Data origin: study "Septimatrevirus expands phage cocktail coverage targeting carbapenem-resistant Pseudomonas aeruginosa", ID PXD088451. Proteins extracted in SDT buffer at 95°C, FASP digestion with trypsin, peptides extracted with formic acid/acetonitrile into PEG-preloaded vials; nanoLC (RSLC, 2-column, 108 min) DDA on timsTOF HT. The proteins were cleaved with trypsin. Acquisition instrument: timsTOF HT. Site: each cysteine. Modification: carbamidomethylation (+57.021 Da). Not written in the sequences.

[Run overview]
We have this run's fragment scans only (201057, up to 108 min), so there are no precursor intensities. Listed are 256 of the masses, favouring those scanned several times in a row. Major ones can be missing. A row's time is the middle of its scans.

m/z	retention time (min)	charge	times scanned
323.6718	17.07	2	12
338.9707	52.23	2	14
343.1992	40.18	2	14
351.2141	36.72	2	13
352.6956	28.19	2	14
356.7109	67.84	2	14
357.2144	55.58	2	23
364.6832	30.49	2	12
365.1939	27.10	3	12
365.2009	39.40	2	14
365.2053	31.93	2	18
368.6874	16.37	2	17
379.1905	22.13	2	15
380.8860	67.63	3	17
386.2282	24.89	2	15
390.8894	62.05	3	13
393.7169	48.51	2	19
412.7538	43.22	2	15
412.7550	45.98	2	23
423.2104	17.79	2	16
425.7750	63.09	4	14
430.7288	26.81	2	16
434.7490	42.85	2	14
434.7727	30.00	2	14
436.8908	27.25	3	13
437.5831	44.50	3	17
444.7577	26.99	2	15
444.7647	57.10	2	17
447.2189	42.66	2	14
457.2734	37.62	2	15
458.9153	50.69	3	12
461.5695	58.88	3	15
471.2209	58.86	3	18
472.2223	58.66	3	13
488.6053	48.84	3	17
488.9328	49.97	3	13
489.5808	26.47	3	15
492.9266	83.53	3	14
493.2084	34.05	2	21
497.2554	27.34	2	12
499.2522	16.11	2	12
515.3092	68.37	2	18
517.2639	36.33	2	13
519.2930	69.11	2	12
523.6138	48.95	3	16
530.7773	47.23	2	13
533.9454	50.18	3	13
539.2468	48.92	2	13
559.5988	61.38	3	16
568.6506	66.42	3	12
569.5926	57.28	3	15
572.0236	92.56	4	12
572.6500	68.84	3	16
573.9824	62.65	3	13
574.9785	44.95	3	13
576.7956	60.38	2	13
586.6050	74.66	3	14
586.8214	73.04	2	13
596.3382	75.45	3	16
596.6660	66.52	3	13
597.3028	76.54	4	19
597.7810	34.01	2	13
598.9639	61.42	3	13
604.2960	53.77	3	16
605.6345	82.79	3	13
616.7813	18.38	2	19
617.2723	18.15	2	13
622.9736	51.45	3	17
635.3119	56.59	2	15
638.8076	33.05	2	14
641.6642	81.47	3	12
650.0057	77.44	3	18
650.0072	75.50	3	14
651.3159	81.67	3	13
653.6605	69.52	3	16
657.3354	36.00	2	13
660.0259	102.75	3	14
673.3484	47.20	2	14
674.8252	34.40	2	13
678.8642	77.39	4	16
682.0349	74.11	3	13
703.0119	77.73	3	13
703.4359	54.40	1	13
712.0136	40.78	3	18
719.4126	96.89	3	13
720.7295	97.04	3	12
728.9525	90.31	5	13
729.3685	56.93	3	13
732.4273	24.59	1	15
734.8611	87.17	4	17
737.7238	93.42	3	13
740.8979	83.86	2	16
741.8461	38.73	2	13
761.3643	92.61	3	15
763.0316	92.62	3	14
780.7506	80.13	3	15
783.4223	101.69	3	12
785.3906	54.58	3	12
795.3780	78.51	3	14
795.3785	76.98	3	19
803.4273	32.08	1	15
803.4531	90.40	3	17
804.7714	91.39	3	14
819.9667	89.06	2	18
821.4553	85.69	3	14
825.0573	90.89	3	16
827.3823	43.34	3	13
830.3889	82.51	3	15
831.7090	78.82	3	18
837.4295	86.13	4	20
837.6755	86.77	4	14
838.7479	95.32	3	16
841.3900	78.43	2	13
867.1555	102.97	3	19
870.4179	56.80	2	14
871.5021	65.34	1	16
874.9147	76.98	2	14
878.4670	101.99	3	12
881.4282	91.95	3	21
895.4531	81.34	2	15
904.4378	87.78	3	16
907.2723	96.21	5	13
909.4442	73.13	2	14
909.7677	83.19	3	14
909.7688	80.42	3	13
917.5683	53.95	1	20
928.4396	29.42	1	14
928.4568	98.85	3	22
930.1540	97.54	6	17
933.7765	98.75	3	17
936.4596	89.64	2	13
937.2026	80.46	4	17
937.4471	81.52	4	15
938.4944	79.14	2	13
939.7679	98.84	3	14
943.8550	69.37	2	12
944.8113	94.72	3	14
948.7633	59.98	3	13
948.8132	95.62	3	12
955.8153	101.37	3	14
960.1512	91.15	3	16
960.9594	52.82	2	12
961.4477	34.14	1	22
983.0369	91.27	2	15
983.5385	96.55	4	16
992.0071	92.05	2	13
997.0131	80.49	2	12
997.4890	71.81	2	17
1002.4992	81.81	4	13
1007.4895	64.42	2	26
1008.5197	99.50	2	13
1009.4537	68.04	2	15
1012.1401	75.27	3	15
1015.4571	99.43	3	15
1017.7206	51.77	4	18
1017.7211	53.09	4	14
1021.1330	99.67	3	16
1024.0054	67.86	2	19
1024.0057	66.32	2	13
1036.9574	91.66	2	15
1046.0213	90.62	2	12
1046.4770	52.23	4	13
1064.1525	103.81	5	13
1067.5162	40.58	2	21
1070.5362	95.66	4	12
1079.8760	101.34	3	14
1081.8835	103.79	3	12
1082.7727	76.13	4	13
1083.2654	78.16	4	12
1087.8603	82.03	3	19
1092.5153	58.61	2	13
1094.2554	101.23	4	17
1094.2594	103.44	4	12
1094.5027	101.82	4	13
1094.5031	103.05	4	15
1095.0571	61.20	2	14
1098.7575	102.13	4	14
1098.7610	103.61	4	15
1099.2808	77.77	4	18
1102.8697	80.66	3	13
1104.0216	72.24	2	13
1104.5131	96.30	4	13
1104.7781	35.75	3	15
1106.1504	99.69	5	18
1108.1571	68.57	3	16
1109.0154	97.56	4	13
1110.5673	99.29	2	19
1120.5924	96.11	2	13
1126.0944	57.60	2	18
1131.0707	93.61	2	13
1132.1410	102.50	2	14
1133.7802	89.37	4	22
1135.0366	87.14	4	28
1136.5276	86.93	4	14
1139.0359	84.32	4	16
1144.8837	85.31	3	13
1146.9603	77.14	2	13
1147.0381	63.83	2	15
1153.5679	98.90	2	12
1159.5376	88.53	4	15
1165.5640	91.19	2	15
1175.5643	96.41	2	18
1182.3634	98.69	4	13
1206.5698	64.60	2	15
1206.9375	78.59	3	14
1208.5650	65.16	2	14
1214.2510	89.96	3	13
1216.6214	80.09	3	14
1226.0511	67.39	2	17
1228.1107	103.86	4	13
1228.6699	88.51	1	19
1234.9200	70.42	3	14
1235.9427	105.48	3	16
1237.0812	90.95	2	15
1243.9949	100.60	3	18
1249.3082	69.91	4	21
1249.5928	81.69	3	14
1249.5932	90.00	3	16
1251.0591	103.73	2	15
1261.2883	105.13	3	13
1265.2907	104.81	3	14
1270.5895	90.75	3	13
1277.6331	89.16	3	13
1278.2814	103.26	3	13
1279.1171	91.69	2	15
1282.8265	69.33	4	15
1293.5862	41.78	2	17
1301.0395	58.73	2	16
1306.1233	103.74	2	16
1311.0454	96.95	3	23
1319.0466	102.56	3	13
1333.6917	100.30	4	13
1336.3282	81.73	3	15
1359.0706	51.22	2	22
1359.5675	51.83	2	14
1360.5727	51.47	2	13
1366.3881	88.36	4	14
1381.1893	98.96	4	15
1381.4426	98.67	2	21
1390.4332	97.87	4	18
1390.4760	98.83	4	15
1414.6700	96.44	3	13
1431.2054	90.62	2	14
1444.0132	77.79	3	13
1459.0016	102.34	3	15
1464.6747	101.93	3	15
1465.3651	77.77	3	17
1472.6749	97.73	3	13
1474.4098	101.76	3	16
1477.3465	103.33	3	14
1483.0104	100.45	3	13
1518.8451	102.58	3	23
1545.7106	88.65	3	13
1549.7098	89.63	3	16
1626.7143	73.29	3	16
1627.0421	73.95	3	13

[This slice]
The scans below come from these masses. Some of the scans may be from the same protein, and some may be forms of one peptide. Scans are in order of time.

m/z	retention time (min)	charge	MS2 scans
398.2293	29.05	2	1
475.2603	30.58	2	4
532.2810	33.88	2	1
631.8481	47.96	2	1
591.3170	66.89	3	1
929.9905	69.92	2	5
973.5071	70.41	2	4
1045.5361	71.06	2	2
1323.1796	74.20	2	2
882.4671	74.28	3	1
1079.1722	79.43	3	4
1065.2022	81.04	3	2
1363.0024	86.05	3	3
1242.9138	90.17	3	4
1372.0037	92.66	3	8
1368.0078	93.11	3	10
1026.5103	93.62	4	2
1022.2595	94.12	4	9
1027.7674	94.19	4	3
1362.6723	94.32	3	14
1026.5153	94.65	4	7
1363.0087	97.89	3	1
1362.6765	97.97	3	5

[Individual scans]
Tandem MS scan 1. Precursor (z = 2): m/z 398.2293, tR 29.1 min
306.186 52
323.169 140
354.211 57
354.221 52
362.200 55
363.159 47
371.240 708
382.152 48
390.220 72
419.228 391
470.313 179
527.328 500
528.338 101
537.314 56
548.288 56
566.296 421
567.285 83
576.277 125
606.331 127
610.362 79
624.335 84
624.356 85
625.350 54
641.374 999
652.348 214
Marked peaks:
354.211	y3-NH3+
371.240	y3+
470.313	y4+
527.328	y5+
624.356	y6-NH3+
641.374	y6+
First choice: GPNGVPVR
Certainty: 0.99

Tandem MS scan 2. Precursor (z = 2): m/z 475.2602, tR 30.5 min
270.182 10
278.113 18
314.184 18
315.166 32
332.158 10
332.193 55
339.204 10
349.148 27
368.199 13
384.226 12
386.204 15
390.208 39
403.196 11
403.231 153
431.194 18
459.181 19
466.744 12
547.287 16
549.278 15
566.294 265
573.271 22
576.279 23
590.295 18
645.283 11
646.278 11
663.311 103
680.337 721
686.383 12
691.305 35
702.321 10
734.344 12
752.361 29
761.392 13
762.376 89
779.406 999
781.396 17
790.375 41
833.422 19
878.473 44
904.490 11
Marked peaks:
270.182	b3+
278.113	int(NY)
314.184	y3-H2O+
315.166	y3-NH3+
332.158	y6-NH3++
332.193	y3+
384.226	b4+
386.204	y4-NH3+
390.208	y7++
403.231	y4+
466.744	p-NH3++
547.287	b5+
566.294	y5+
663.311	y6-NH3+
680.337	y6+
762.376	y7-NH3+
779.406	y7+
878.473	y8+
First choice: AVVNYAQGK
Certainty: 0.99

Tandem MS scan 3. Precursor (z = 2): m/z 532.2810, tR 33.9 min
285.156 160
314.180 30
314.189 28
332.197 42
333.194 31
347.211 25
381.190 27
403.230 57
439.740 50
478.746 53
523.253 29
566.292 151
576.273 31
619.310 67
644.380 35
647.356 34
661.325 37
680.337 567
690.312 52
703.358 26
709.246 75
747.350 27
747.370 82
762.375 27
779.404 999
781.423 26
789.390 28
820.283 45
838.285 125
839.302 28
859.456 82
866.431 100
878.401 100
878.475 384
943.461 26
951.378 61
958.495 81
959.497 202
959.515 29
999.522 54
Against scan 2, this peptide measures about 114.04 Da heavier. Shared peaks include that scan's y3+, y4+, y5+, y6+, y7+ and y8+. Shifted by that mass: scan 2's b5+ to 661.325 (b6+ here).
Marked peaks:
285.156	b3+
314.180	y3-H2O+
332.197	y3+
403.230	y4+
439.740	y8++
566.292	y5+
661.325	b6+
680.337	y6+
762.375	y7-NH3+
779.404	y7+
878.475	y8+
First choice: NAVVNYAQGK
Certainty: 0.99

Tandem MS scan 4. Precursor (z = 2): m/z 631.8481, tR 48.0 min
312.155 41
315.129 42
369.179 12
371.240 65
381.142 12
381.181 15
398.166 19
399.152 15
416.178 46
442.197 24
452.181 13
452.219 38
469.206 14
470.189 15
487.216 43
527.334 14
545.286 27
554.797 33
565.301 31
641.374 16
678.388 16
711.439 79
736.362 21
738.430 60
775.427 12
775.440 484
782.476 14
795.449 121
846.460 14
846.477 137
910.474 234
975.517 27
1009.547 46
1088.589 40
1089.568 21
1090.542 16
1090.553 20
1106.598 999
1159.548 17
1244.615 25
Relative to scan 1, this peptide measures about 467.24 Da heavier. The peaks in common include that scan's y3+, y5+ and y6+.
Marked peaks:
312.155	int(PVD)
369.179	int(PVDG)
371.240	y3+
527.334	y5+
545.286	y11-NH3++
641.374	y6+
736.362	b8+
738.430	y7+
795.449	y8+
910.474	y9+
1009.547	y10+
1088.589	b12+
1089.568	y11-NH3+
1106.598	y11+
First choice: GVPVDGPNGVPVR
Certainty: 0.99

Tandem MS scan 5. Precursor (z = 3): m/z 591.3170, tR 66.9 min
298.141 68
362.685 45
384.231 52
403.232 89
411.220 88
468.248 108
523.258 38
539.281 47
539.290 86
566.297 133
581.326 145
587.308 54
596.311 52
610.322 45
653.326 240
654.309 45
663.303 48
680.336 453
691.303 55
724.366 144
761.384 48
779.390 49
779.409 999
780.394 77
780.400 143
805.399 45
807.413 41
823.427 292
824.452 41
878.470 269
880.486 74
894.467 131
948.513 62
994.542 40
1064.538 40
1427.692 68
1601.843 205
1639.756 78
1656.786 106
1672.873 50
Relative to scan 3, this peptide measures about 708.38 Da heavier. Shared peaks include scan 3's y4+, y5+, y6+, y7+ and y8+.
Marked peaks:
298.141	int(APE)
403.232	y4+
468.248	b5+
539.281	int(PEAIQ)
566.297	y5+
581.326	b6+
596.311	y11++
653.326	int(PEAIQN)
663.303	y6-NH3+
680.336	y6+
779.409	y7+
823.427	b8+
878.470	y8+
894.467	b9+
1601.843	y15+
1672.873	y16+
First choice: VAPEAIQNAVVNYAQGK
Certainty: 0.99

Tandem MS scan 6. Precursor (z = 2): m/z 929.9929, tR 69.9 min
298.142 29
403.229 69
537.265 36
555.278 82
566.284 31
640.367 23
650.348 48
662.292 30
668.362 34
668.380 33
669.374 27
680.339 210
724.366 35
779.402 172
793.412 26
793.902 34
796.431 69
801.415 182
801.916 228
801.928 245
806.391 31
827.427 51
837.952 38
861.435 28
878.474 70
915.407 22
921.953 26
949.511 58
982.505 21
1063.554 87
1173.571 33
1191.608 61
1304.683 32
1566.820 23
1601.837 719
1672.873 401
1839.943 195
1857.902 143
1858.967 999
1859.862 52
Relative to scan 5, the neutral mass is about 87.04 Da heavier. The peaks in common include scan 5's y4+, y5+, y6+, y7+, y8+, y15+ and y16+. Moved by the same mass: that scan's b5+ to 555.278 (b6+ here), b6+ to 668.362 (b7+ here).
Marked peaks:
298.142	int(APE)
403.229	y4+
537.265	b6-H2O+
555.278	b6+
566.284	y5+
640.367	a7+
650.348	b7-H2O+
668.362	b7+
680.339	y6+
779.402	y7+
796.431	b8+
801.415	y15++
801.916	y15++ isotope
861.435	y8-NH3+
878.474	y8+
949.511	y9+
1063.554	y10+
1191.608	y11+
1304.683	y12+
1601.837	y15+
1672.873	y16+
1858.967	p+
First choice: SVAPEAIQNAVVNYAQGK
Certainty: 0.99

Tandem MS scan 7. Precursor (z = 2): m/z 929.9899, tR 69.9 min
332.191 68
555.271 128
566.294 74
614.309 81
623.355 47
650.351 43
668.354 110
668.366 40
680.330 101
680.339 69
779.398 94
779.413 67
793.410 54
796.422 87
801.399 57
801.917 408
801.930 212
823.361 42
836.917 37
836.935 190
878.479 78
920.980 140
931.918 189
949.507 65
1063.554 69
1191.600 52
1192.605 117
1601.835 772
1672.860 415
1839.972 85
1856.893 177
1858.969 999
The same precursor as scan 6 and at about the same time. The peaks in common include scan 6's y6+, y7+, y8+, y9+, y10+, y11+, y15+ and y16+.
Marked peaks:
332.191	y3+
555.271	b6+
566.294	y5+
650.351	b7-H2O+
668.366	b7+
680.339	y6+
779.398	y7+
796.422	b8+
836.935	y16++
878.479	y8+
920.980	p-H2O++
949.507	y9+
1063.554	y10+
1191.600	y11+
1601.835	y15+
1672.860	y16+
1858.969	p+
First choice: SVAPEAIQNAVVNYAQGK
Certainty: 0.99

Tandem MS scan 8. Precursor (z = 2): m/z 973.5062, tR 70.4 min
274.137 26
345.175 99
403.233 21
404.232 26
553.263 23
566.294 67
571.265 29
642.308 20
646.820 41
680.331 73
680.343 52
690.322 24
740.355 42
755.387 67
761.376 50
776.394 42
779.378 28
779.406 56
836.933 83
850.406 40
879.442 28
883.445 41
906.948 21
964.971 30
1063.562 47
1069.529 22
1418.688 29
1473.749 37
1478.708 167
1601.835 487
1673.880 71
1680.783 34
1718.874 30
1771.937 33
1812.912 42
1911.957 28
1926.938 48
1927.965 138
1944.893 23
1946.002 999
Against scan 6, this peptide measures about 87.03 Da heavier. Recurring here: that scan's y4+, y5+, y6+, y7+, y10+ and y15+. Shifted by that mass: scan 6's b6+ to 642.308 (b7+ here), b7+ to 755.387 (b8+ here), b8+ to 883.445 (b9+ here).
Marked peaks:
274.137	b3+
345.175	b4+
403.233	y4+
553.263	b6-H2O+
566.294	y5+
571.265	b6+
642.308	b7+
680.331	y6+
755.387	b8+
779.406	y7+
836.933	y16++
883.445	b9+
964.971	p-NH3++
1063.562	y10+
1601.835	y15+
1771.937	y17+
1946.002	p+
First choice: SSVAPEAIQNAVVNYAQGK
Certainty: 0.99

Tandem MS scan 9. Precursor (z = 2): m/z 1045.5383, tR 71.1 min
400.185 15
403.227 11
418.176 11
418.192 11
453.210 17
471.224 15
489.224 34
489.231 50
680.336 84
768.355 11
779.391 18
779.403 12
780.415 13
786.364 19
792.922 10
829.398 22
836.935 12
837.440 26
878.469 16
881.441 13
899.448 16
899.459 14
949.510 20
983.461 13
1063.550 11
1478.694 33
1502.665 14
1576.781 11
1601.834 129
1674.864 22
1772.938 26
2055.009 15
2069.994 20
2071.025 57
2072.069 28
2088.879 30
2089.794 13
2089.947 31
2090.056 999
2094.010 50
Against scan 8, this peptide measures about 144.06 Da heavier. Shared peaks include that scan's y4+, y6+, y7+, y10+, y15+ and y16++. Shifted by that mass: scan 8's b3+ to 418.192 (b5+ here), b4+ to 489.231 (b6+ here), b7+ to 786.364 (b9+ here), b8+ to 899.448 (b10+ here).
Marked peaks:
400.185	b5-H2O+
403.227	y4+
418.192	b5+
471.224	b6-H2O+
489.231	b6+
680.336	y6+
768.355	b9-H2O+
779.403	y7+
786.364	b9+
836.935	y16++
878.469	y8+
881.441	b10-H2O+
899.448	b10+
949.510	y9+
1063.550	y10+
1601.834	y15+
2090.056	p+
First choice: GSSSVAPEAIQNAVVNYAQGK
Certainty: 0.99

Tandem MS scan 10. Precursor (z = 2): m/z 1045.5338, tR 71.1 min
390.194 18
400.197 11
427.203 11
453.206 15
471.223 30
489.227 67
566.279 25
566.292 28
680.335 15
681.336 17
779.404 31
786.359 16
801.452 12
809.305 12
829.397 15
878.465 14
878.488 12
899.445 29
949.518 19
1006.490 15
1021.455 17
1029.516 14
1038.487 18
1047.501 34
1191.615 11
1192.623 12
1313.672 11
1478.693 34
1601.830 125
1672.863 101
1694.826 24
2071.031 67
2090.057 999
Same precursor as scan 9 and at about the same time. The peaks in common include scan 9's b6+, b9+, b10+, y6+, y7+, y8+, y9+ and y15+.
Marked peaks:
471.223	b6-H2O+
489.227	b6+
566.292	y5+
680.335	y6+
779.404	y7+
786.359	b9+
878.465	y8+
899.445	b10+
949.518	y9+
1191.615	y11+
1192.623	y11+ isotope
1601.830	y15+
1672.863	y16+
2090.057	p+
First choice: GSSSVAPEAIQNAVVNYAQGK
Certainty: 0.90

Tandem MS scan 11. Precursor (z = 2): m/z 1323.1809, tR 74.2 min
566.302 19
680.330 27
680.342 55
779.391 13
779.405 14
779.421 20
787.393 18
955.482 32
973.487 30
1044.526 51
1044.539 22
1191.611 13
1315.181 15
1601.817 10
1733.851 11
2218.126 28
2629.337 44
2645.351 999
Against scan 9, this peptide measures about 555.29 Da heavier. The peaks in common include that scan's y6+, y7+ and y15+. Moved by the same mass: scan 9's b5+ to 973.487 (b10+ here), b6+ to 1044.526 (b11+ here).
Marked peaks:
566.302	y5+
680.342	y6+
779.405	y7+
787.393	b8+
955.482	b10-H2O+
973.487	b10+
1044.526	b11+
1191.611	y11+
1601.817	y15+
2218.126	y22+
2645.351	p+
First choice: VTVQQGSSSVAPEAIQNAVVNYAQGK
Certainty: 0.90

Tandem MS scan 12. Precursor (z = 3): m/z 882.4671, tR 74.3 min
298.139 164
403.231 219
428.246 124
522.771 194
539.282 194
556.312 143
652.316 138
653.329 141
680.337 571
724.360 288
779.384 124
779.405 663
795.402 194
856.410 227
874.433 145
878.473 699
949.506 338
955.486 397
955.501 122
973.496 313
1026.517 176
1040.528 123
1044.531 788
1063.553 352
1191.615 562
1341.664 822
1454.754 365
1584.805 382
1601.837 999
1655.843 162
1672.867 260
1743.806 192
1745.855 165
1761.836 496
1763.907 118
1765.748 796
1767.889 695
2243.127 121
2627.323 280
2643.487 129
Same neutral mass as scan 11, in a different charge state and at about the same time. Shared peaks include that scan's b10+, b11+, y6+, y7+, y11+ and y15+.
Marked peaks:
298.139	int(APE)
403.231	y4+
428.246	b4+
539.282	b5-NH3+
556.312	b5+
653.329	int(PEAIQN)
680.337	y6+
779.405	y7+
856.410	b9-H2O+
874.433	b9+
878.473	y8+
949.506	y9+
955.486	b10-H2O+
973.496	b10+
1026.517	b11-H2O+
1044.531	b11+
1063.553	y10+
1191.615	y11+
1341.664	b14+
1454.754	b15+
1584.805	y15-NH3+
1601.837	y15+
1655.843	y16-NH3+
1672.867	y16+
1767.889	b18+
2243.127	b22+
First choice: VTVQQGSSSVAPEAIQNAVVNYAQGK
Certainty: 0.90

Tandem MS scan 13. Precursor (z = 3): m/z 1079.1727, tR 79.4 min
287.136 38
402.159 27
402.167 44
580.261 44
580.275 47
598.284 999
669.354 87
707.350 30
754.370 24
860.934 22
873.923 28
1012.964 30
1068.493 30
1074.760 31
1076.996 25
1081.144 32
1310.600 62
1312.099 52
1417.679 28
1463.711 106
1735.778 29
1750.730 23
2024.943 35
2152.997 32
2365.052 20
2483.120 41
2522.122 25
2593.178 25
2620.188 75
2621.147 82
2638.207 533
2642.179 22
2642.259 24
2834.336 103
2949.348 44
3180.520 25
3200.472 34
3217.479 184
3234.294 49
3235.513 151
Marked peaks:
287.136	y3+
402.159	y4+
580.275	y6-H2O+
598.284	y6+
669.354	b7+
754.370	y8+
873.923	b17++
1012.964	b19++
1068.493	b21-NH3++
1076.996	b21++
1310.600	b26-H2O++
1417.679	b28++
1463.711	b15+
2024.943	b19+
2152.997	b21+
2522.122	b25-NH3+
2620.188	b26-H2O+
2621.147	b26-NH3+
2638.207	b26+
2834.336	b28+
2949.348	b29+
First choice: QAVADALWAAHNGGTPWDYGATNNGVPVDGPN
Certainty: 0.90

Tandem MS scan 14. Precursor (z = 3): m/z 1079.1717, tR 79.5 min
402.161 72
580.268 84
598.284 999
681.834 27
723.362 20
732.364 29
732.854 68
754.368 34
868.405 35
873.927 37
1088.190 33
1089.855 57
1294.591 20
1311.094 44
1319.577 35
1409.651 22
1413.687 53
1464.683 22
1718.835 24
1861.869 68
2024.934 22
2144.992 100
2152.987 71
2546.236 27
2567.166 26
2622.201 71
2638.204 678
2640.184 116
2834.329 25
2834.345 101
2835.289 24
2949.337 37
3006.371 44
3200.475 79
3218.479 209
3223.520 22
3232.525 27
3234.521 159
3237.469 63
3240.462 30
Same precursor as scan 13 and at about the same time. The peaks in common include scan 13's b19+, b21+, b26+, b28+, b29+, y4+, y6+ and y8+.
Marked peaks:
402.161	y4+
580.268	y6-H2O+
598.284	y6+
681.834	b14++
723.362	b15-H2O++
732.364	b15++
754.368	y8+
868.405	y9+
873.927	b17++
1311.094	b26-NH3++
1861.869	b18+
2024.934	b19+
2152.987	b21+
2567.166	y25+
2638.204	b26+
2834.329	b28+
2949.337	b29+
3006.371	b30+
First choice: QAVADALWAAHNGGTPWDYGATNNGVPVDGPN
Certainty: 0.90

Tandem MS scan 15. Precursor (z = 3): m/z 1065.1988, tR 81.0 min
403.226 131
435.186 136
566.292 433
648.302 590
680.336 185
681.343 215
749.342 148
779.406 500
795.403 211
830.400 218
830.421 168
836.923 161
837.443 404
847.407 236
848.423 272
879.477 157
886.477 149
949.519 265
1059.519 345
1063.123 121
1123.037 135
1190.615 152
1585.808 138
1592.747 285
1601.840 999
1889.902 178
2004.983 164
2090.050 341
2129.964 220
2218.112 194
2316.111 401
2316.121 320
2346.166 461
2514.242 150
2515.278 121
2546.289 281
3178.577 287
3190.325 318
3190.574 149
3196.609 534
Against scan 12, this peptide measures about 548.20 Da heavier. Recurring here: scan 12's y4+, y6+, y7+, y9+ and y15+. Shifted by that mass: scan 12's b11+ to 1592.747 (b16+ here), b18+ to 2316.111 (b23+ here).
Marked peaks:
403.226	y4+
435.186	b4+
566.292	y5+
648.302	b6+
680.336	y6+
749.342	b7+
779.406	y7+
830.400	b8-H2O+
836.923	y16++
848.423	b8+
886.477	y17++
949.519	y9+
1059.519	p-NH3+++
1592.747	b16+
1601.840	y15+
1889.902	b19+
2090.050	y21+
2218.112	y22+
2316.111	b23+
2346.166	y23+
2514.242	b25+
2546.289	y25+
First choice: DGYVNVTVQQGSSSVAPEAIQNAVVNYAQGK
Certainty: 0.99

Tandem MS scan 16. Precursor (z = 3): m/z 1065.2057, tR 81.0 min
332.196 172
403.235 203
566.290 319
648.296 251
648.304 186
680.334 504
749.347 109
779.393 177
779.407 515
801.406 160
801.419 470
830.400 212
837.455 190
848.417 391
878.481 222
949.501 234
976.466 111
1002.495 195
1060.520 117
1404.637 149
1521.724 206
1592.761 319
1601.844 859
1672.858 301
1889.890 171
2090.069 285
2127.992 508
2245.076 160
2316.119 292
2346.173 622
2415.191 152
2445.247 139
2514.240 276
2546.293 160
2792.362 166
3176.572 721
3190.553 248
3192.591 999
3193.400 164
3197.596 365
The same precursor as scan 15 and at about the same time. The peaks in common include scan 15's y5+, y6+, y7+, y9+, y15+, y21+, y23+ and y25+.
Marked peaks:
332.196	y3+
403.235	y4+
566.290	y5+
648.296	b6+
680.334	y6+
749.347	b7+
779.407	y7+
801.419	y15++
830.400	b8-H2O+
848.417	b8+
878.481	y8+
949.501	y9+
976.466	b9+
1404.637	b14-H2O+
1521.724	b15+
1592.761	b16+
1601.844	y15+
1672.858	y16+
1889.890	b19+
2090.069	y21+
2245.076	b22+
2316.119	b23+
2346.173	y23+
2415.191	b24+
2445.247	y24+
2514.240	b25+
2546.293	y25+
First choice: DGYVNVTVQQGSSSVAPEAIQNAVVNYAQGK
Certainty: 0.99

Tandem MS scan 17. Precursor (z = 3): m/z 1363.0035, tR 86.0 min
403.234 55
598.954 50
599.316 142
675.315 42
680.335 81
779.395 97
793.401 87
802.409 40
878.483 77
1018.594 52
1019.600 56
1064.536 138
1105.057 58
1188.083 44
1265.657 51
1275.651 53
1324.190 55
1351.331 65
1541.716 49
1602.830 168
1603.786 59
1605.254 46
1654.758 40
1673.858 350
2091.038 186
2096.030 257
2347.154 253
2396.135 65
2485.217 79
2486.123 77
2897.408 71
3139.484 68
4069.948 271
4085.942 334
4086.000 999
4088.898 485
Against scan 16, the neutral mass is about 893.39 Da heavier. Recurring here: scan 16's y4+, y6+, y7+ and y8+.
Marked peaks:
403.234	y4+
599.316	b5+
680.335	y6+
779.395	y7+
793.401	y15-NH3++
878.483	y8+
1064.536	y10+
1602.830	y15+
1673.858	y16+
2091.038	y21+
2347.154	y23+
2396.135	b22-H2O+
2485.217	b23+
First choice: WTTPIMYDGYVNVTVQQGSSSVAPEAIQN(deam)AVVNYAQGK
Certainty: 0.85
Close rivals: other (0.15)

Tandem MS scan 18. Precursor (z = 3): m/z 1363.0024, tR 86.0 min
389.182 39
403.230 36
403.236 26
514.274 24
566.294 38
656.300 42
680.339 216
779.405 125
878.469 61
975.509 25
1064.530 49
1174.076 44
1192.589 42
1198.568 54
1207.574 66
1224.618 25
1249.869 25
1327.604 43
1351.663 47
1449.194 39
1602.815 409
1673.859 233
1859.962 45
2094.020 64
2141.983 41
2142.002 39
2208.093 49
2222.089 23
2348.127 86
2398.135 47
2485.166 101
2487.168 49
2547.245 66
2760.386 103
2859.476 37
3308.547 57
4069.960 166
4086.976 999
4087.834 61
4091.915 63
Same precursor as scan 17 and at about the same time. Recurring here: scan 17's b23+, y4+, y6+, y7+, y8+, y10+, y15+ and y16+.
Marked peaks:
389.182	b3+
403.230	y4+
566.294	y5+
680.339	y6+
779.405	y7+
878.469	y8+
1064.530	y10+
1174.076	y23++
1192.589	y11+
1327.604	b11+
1602.815	y15+
1673.859	y16+
1859.962	y18+
2485.166	b23+
2547.245	y25+
2760.386	y27+
2859.476	y28+
3308.547	b31+
4086.976	p+
First choice: WTTPIMYDGYVNVTVQQGSSSVAPEAIQN(deam)AVVNYAQGK
Certainty: 0.85
Close rivals: other (0.15)

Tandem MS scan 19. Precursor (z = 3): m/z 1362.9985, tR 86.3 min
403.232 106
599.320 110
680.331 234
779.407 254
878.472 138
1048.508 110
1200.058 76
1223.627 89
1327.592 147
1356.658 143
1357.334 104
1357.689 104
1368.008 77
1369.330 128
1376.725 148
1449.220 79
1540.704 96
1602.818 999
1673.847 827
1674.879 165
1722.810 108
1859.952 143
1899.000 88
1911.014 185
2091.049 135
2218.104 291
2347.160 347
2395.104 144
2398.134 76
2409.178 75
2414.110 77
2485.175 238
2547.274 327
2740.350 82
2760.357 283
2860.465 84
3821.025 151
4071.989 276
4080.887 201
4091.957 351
The same precursor as scan 18 and at about the same time. Recurring here: scan 18's y6+, y7+, y8+, y15+, y16+, y18+, y25+ and y27+.
Marked peaks:
403.232	y4+
599.320	b5+
680.331	y6+
779.407	y7+
878.472	y8+
1223.627	y24++
1327.592	b11+
1357.334	p-NH3+++
1376.725	y13+
1540.704	b13+
1602.818	y15+
1673.847	y16+
1722.810	b15-H2O+
1859.952	y18+
2091.049	y21+
2347.160	y23+
2414.110	b22+
2485.175	b23+
2547.274	y25+
2760.357	y27+
First choice: WTTPIMYDGYVNVTVQQGSSSVAPEAIQN(deam)AVVNYAQGK
Certainty: 0.65
Close rivals: WTTPIMYDGYVNVTVQQGSSSVAPEAIQ(deam)NAVVNYAQGK (0.20)
The site of the modification is ambiguous.

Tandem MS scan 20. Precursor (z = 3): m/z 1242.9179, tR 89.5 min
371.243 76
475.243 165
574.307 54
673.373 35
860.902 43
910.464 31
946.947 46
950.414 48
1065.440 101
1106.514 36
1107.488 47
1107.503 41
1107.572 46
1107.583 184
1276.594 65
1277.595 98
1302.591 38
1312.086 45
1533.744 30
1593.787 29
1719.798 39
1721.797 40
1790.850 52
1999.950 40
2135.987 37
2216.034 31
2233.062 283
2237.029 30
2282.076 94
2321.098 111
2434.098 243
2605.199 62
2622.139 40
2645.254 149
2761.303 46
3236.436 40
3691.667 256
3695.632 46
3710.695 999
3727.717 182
Marked peaks:
371.243	y3+
910.464	y9+
1302.591	b26-NH3++
1790.850	y36-H2O++
2135.987	b21+
2237.029	b22+
First choice: QAVADALWAAHN(-nh3)GGTPWDYGATNNGVPVDGPNGVPVR
Certainty: 0.10
Close rivals: QAVADALWAAHNGGTPWDYGATN(-nh3)NGVPVDGPNGVPVR (0.05); QAVADALWAAHNGGTPWDYGATNN(-nh3)GVPVDGPNGVPVR (0.05); other (0.80)
The site of the modification is ambiguous.

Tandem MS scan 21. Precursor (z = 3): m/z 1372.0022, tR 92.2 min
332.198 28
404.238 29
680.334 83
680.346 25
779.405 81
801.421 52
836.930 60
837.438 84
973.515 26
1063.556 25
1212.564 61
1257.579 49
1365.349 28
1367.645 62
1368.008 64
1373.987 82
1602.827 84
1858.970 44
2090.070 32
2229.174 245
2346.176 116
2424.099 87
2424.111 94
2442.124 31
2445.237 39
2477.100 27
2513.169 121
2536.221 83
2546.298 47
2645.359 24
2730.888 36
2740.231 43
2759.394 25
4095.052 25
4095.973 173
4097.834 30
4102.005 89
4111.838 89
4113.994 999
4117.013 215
Marked peaks:
332.198	y3+
680.334	y6+
779.405	y7+
801.421	y15++
836.930	y16++
837.438	y16++ isotope
973.515	y19++
1063.556	y10+
1858.970	y18+
2090.070	y21+
2346.176	y23+
2424.111	b22-H2O+
2442.124	b22+
2445.237	y24+
2513.169	b23+
2546.298	y25+
2645.359	y26+
2759.394	y27+
4113.994	p+
First choice: (fo)-WTTPIMYDGYVNVTVQQGSSSVAPEAIQNAVVNYAQGK
Certainty: 0.35
Close rivals: other (0.65)

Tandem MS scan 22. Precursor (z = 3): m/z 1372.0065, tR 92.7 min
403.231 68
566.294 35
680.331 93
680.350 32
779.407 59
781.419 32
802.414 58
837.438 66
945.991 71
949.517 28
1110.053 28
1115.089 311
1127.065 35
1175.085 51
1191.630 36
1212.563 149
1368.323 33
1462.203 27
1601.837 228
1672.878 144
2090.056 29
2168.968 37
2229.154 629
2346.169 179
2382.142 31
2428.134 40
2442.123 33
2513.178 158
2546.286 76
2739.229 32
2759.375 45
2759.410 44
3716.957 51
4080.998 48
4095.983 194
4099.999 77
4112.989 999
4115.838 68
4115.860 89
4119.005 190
Marked peaks:
403.231	y4+
566.294	y5+
680.331	y6+
779.407	y7+
949.517	y9+
1191.630	y11+
1601.837	y15+
1672.878	y16+
2090.056	y21+
2168.968	b19+
2346.169	y23+
2442.123	b22+
2513.178	b23+
2546.286	y25+
2739.229	b25+
2759.410	y27+
First choice: (fo)-WTTPIMYDGYVNVTVQQGSSSVAPEAIQNAVVNYAQGK
Certainty: 0.35
Close rivals: other (0.65)

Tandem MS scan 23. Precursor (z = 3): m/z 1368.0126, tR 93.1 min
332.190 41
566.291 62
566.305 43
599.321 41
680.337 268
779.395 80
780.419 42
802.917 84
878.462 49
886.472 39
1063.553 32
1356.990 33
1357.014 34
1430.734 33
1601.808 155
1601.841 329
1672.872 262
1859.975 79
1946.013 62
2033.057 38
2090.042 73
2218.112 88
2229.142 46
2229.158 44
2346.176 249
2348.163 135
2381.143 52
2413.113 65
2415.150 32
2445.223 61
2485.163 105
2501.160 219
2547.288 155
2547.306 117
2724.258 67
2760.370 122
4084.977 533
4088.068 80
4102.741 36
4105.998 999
Against scan 17, the neutral mass is about 15.03 Da heavier. Recurring here: scan 17's b5+, y6+ and y7+.
Marked peaks:
332.190	y3+
566.291	y5+
599.321	b5+
680.337	y6+
779.395	y7+
878.462	y8+
886.472	y17++
1063.553	y10+
1601.841	y15+
1672.872	y16+
1946.013	y19+
2033.057	y20+
2090.042	y21+
2218.112	y22+
2346.176	y23+
2413.113	b22-NH3+
2445.223	y24+
2501.160	b23+
First choice: WTTPIM(ox)YDGYVNVTVQQGSSSVAPEAIQNAVVNYAQGK
Certainty: 0.90

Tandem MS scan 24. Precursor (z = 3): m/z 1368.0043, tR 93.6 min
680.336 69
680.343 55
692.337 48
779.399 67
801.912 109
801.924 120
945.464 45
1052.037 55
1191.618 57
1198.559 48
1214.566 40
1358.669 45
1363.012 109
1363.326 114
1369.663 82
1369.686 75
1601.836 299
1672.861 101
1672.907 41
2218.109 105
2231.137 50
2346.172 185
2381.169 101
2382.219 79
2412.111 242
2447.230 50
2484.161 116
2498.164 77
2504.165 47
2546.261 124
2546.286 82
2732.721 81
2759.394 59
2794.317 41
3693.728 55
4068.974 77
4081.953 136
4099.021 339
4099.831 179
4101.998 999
The same precursor as scan 23. Recurring here: that scan's y6+, y7+, y15+, y16+, y22+ and y23+.
Marked peaks:
680.336	y6+
779.399	y7+
1191.618	y11+
1601.836	y15+
1672.861	y16+
2218.109	y22+
2346.172	y23+
2412.111	b22-H2O+
2484.161	b23-NH3+
2546.286	y25+
2759.394	y27+
4101.998	p+
First choice: WTTPIM(ox)YDGYVNVTVQQGSSSVAPEAIQNAVVNYAQGK
Certainty: 0.60
Close rivals: other (0.40)

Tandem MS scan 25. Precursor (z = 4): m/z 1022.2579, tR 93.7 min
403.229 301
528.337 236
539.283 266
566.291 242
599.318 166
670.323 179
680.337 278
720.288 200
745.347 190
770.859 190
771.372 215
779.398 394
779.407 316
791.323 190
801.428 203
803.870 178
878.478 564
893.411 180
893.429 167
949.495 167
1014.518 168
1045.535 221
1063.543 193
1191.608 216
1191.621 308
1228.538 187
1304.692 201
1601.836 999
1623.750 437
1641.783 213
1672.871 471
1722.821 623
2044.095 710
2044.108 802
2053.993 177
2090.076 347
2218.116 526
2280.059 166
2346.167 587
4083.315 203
Relative to scan 18, this peptide measures about 0.98 Da lighter. The peaks in common include scan 18's y4+, y5+, y6+, y7+ and y8+. Shifted by that mass: that scan's y10+ to 1063.543, y11+ to 1191.608, y15+ to 1601.836, y16+ to 1672.871.
Marked peaks:
403.229	y4+
539.283	int(PEAIQ)
566.291	y5+
599.318	b5+
680.337	y6+
779.407	y7+
801.428	y15++
878.478	y8+
893.429	b7+
949.495	y9+
1045.535	y21++
1063.543	y10+
1191.608	y11+
1228.538	b10+
1304.692	y12+
1601.836	y15+
1623.750	b14-H2O+
1641.783	b14+
1672.871	y16+
1722.821	b15-H2O+
2053.993	b18+
2090.076	y21+
2218.116	y22+
2346.167	y23+
First choice: WTTPIMYDGYVNVTVQQGSSSVAPEAIQNAVVNYAQGK
Certainty: 0.99

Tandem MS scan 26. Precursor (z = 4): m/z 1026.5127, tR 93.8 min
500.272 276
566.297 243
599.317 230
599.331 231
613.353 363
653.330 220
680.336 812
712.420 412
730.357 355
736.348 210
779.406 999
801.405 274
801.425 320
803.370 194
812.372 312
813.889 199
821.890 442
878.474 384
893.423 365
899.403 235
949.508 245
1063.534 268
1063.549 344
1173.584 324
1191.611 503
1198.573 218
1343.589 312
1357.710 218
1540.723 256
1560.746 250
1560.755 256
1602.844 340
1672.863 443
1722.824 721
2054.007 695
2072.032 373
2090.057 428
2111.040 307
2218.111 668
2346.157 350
Marked peaks:
566.297	y5+
599.317	b5+
680.336	y6+
779.406	y7+
801.425	y15++
878.474	y8+
949.508	y9+
1063.549	y10+
1173.584	y23++
1191.611	y11+
1343.589	b11+
1672.863	y16+
2072.032	y21-H2O+
2090.057	y21+
2218.111	y22+
2346.157	y23+
First choice: WTTPIM(ox)YDGYVNVTVQQGSSSVAPEAIQNAVVNYAQGK with an M+1 precursor
Certainty: 0.80
Close rivals: other (0.20)

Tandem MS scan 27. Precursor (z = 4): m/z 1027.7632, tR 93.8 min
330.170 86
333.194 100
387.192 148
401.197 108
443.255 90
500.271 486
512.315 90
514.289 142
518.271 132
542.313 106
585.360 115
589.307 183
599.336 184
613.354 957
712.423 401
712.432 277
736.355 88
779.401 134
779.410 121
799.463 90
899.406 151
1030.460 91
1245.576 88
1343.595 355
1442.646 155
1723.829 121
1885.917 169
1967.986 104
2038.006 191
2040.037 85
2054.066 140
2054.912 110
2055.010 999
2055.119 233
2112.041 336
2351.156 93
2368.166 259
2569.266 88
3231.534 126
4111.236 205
Marked peaks: nothing assigned
First choice: none found

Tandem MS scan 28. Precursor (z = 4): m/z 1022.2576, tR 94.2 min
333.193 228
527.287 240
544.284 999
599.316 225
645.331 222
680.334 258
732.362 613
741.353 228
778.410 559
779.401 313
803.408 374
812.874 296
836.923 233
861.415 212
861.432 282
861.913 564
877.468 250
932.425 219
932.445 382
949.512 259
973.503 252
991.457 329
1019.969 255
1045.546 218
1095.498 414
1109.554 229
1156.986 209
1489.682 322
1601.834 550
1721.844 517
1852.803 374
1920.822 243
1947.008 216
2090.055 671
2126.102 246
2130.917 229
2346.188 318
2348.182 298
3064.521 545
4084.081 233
Same precursor as scan 25 and at about the same time. The peaks in common include scan 25's b5+, y6+, y7+, y9+, y15+, y21+, y21++ and y23+.
Marked peaks:
599.316	b5+
680.334	y6+
779.401	y7+
836.923	y16++
861.432	y8-NH3+
877.468	y17-H2O++
949.512	y9+
973.503	y19++
1045.546	y21++
1109.554	y22++
1601.834	y15+
2090.055	y21+
2346.188	y23+
First choice: WTTPIMYDGYVNVTVQQGSSSVAPEAIQNAVVNYAQGK
Certainty: 0.90

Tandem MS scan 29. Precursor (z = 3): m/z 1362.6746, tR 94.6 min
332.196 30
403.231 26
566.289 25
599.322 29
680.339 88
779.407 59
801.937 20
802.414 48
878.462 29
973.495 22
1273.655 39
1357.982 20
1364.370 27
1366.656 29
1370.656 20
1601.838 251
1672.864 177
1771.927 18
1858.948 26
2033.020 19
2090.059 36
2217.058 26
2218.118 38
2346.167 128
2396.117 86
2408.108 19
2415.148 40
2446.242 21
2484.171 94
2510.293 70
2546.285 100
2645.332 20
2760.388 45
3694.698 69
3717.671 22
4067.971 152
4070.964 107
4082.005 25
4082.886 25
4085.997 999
The same neutral mass as scan 25, in a different charge state. Shared peaks include that scan's y6+, y7+, y8+, y15+, y16+, y21+, y22+ and y23+.
Marked peaks:
332.196	y3+
403.231	y4+
566.289	y5+
599.322	b5+
680.339	y6+
779.407	y7+
878.462	y8+
973.495	y19++
1273.655	y25++
1601.838	y15+
1672.864	y16+
1771.927	y17+
1858.948	y18+
2033.020	y20+
2090.059	y21+
2218.118	y22+
2346.167	y23+
2396.117	b22-H2O+
2546.285	y25+
2645.332	y26+
4085.997	p+
First choice: WTTPIMYDGYVNVTVQQGSSSVAPEAIQNAVVNYAQGK
Certainty: 0.90

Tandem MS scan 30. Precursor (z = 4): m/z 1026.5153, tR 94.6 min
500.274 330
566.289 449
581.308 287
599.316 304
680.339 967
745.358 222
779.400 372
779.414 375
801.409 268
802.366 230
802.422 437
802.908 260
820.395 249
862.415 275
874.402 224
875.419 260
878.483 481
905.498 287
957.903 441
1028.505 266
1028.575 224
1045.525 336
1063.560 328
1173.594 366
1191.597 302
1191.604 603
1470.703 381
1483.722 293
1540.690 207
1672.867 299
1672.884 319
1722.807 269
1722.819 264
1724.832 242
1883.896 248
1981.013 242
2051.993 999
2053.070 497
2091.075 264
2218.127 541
Marked peaks:
566.289	y5+
581.308	b5-H2O+
599.316	b5+
680.339	y6+
779.400	y7+
801.409	y15++
878.483	y8+
1045.525	y21++
1063.560	y10+
1173.594	y23++
1191.604	y11+
1672.867	y16+
2051.993	b18-H2O+
2218.127	y22+
First choice: WTTPIM(ox)YDGYVNVTVQQGSSSVAPEAIQNAVVNYAQGK with an M+1 precursor
Certainty: 0.75
Close rivals: WTTPIM(ox)YDGYVN(deam)VTVQQGSSSVAPEAIQNAVVNYAQGK (0.05); other (0.20)
Either deamidation, or the instrument picked a heavier isotope.

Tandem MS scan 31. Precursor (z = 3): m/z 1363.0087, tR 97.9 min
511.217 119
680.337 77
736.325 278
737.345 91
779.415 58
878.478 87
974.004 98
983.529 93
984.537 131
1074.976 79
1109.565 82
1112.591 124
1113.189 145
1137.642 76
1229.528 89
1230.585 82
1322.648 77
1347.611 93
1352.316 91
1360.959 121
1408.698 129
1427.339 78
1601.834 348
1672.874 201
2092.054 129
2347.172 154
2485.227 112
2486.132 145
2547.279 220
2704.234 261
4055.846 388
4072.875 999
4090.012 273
Marked peaks:
680.337	y6+
779.415	y7+
878.478	y8+
1109.565	y22++
1601.834	y15+
1672.874	y16+
First choice: WTTPIMYDGYVNVTVQQGSSSVAPEAIQNAVVNYAQGK with an M+1 precursor
Certainty: 0.30
Close rivals: WTTPIMYDGYVNVTVQ(deam)QGSSSVAPEAIQNAVVNYAQGK (0.20); other (0.50)
Either deamidation, or the instrument picked a heavier isotope.

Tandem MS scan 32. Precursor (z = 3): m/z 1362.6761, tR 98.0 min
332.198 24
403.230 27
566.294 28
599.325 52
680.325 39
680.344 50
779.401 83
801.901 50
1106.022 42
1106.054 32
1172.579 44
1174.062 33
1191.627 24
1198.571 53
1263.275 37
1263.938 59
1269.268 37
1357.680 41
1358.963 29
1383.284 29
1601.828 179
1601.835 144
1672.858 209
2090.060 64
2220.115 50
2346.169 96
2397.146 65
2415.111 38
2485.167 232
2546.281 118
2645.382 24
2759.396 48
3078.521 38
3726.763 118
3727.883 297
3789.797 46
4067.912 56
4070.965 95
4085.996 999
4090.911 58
The same neutral mass as scan 25, in a different charge state, but 4 min later. Recurring here: that scan's y5+, y6+, y7+, y11+, y15+, y16+, y21+ and y23+.
Marked peaks:
332.198	y3+
403.230	y4+
566.294	y5+
599.325	b5+
680.344	y6+
779.401	y7+
1191.627	y11+
1601.828	y15+
1672.858	y16+
2090.060	y21+
2346.169	y23+
2397.146	b22-NH3+
2485.167	b23+
2546.281	y25+
2645.382	y26+
2759.396	y27+
3078.521	y30+
4085.996	p+
First choice: WTTPIMYDGYVNVTVQQGSSSVAPEAIQNAVVNYAQGK
Certainty: 0.90

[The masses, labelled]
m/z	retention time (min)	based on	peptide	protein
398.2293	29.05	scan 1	GPNGVPVR	Baseplate protein J-like barrel domain-containing protein (A0A6M4B7M4)
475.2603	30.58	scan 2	AVVNYAQGK	Baseplate protein J-like barrel domain-containing protein (A0A6M4B7M4)
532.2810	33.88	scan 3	NAVVNYAQGK	Baseplate protein J-like barrel domain-containing protein (A0A6M4B7M4)
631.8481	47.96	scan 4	GVPVDGPNGVPVR	Baseplate protein J-like barrel domain-containing protein (A0A6M4B7M4)
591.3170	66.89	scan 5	VAPEAIQNAVVNYAQGK	Baseplate protein J-like barrel domain-containing protein (A0A6M4B7M4)
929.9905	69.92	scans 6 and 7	SVAPEAIQNAVVNYAQGK	Baseplate protein J-like barrel domain-containing protein (A0A6M4B7M4)
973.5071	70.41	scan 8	SSVAPEAIQNAVVNYAQGK	Baseplate protein J-like barrel domain-containing protein (A0A6M4B7M4)
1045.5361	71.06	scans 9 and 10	GSSSVAPEAIQNAVVNYAQGK	Baseplate protein J-like barrel domain-containing protein (A0A6M4B7M4)
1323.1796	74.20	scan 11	VTVQQGSSSVAPEAIQNAVVNYAQGK	Baseplate protein J-like barrel domain-containing protein (A0A6M4B7M4)
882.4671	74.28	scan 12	VTVQQGSSSVAPEAIQNAVVNYAQGK	Baseplate protein J-like barrel domain-containing protein (A0A6M4B7M4)
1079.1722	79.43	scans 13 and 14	QAVADALWAAHNGGTPWDYGATNNGVPVDGPN	Baseplate protein J-like barrel domain-containing protein (A0A6M4B7M4)
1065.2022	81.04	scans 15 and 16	DGYVNVTVQQGSSSVAPEAIQNAVVNYAQGK	Baseplate protein J-like barrel domain-containing protein (A0A6M4B7M4)
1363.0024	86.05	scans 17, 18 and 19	WTTPIMYDGYVNVTVQQGSSSVAPEAIQN(deam)AVVNYAQGK	Baseplate protein J-like barrel domain-containing protein (A0A6M4B7M4)
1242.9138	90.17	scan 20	QAVADALWAAHN(-nh3)GGTPWDYGATNNGVPVDGPNGVPVR (only a guess)	Baseplate protein J-like barrel domain-containing protein (A0A6M4B7M4), if the peptide is right
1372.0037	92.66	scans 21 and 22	(fo)-WTTPIMYDGYVNVTVQQGSSSVAPEAIQNAVVNYAQGK (only a guess)	Baseplate protein J-like barrel domain-containing protein (A0A6M4B7M4), if the peptide is right
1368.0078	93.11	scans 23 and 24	WTTPIM(ox)YDGYVNVTVQQGSSSVAPEAIQNAVVNYAQGK	Baseplate protein J-like barrel domain-containing protein (A0A6M4B7M4)
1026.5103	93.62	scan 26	WTTPIM(ox)YDGYVNVTVQQGSSSVAPEAIQNAVVNYAQGK with an M+1 precursor (uncertain)	Baseplate protein J-like barrel domain-containing protein (A0A6M4B7M4), if the peptide is right
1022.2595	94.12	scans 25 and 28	WTTPIMYDGYVNVTVQQGSSSVAPEAIQNAVVNYAQGK	Baseplate protein J-like barrel domain-containing protein (A0A6M4B7M4)
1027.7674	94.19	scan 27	not assigned	-
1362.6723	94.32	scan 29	WTTPIMYDGYVNVTVQQGSSSVAPEAIQNAVVNYAQGK	Baseplate protein J-like barrel domain-containing protein (A0A6M4B7M4)
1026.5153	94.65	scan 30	WTTPIM(ox)YDGYVNVTVQQGSSSVAPEAIQNAVVNYAQGK with an M+1 precursor (uncertain)	Baseplate protein J-like barrel domain-containing protein (A0A6M4B7M4)
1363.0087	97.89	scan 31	WTTPIMYDGYVNVTVQQGSSSVAPEAIQNAVVNYAQGK with an M+1 precursor (only a guess)	Baseplate protein J-like barrel domain-containing protein (A0A6M4B7M4), if the peptide is right
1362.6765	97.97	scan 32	WTTPIMYDGYVNVTVQQGSSSVAPEAIQNAVVNYAQGK	Baseplate protein J-like barrel domain-containing protein (A0A6M4B7M4)

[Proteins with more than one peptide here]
- Scans 1, 2, 3, 4, 5, 6, 7, 8, 9, 10, 11, 12, 13, 14, 15, 16, 17, 18, 19, 23, 25, 28, 29, 30 and 32: 12 peptides of Baseplate protein J-like barrel domain-containing protein (A0A6M4B7M4, Pseudomonas phage Epa15). These scans cover residues 257-293 and 305-342 of its 417 residues. Scans 20, 21, 22, 24, 26 and 31 may belong here too.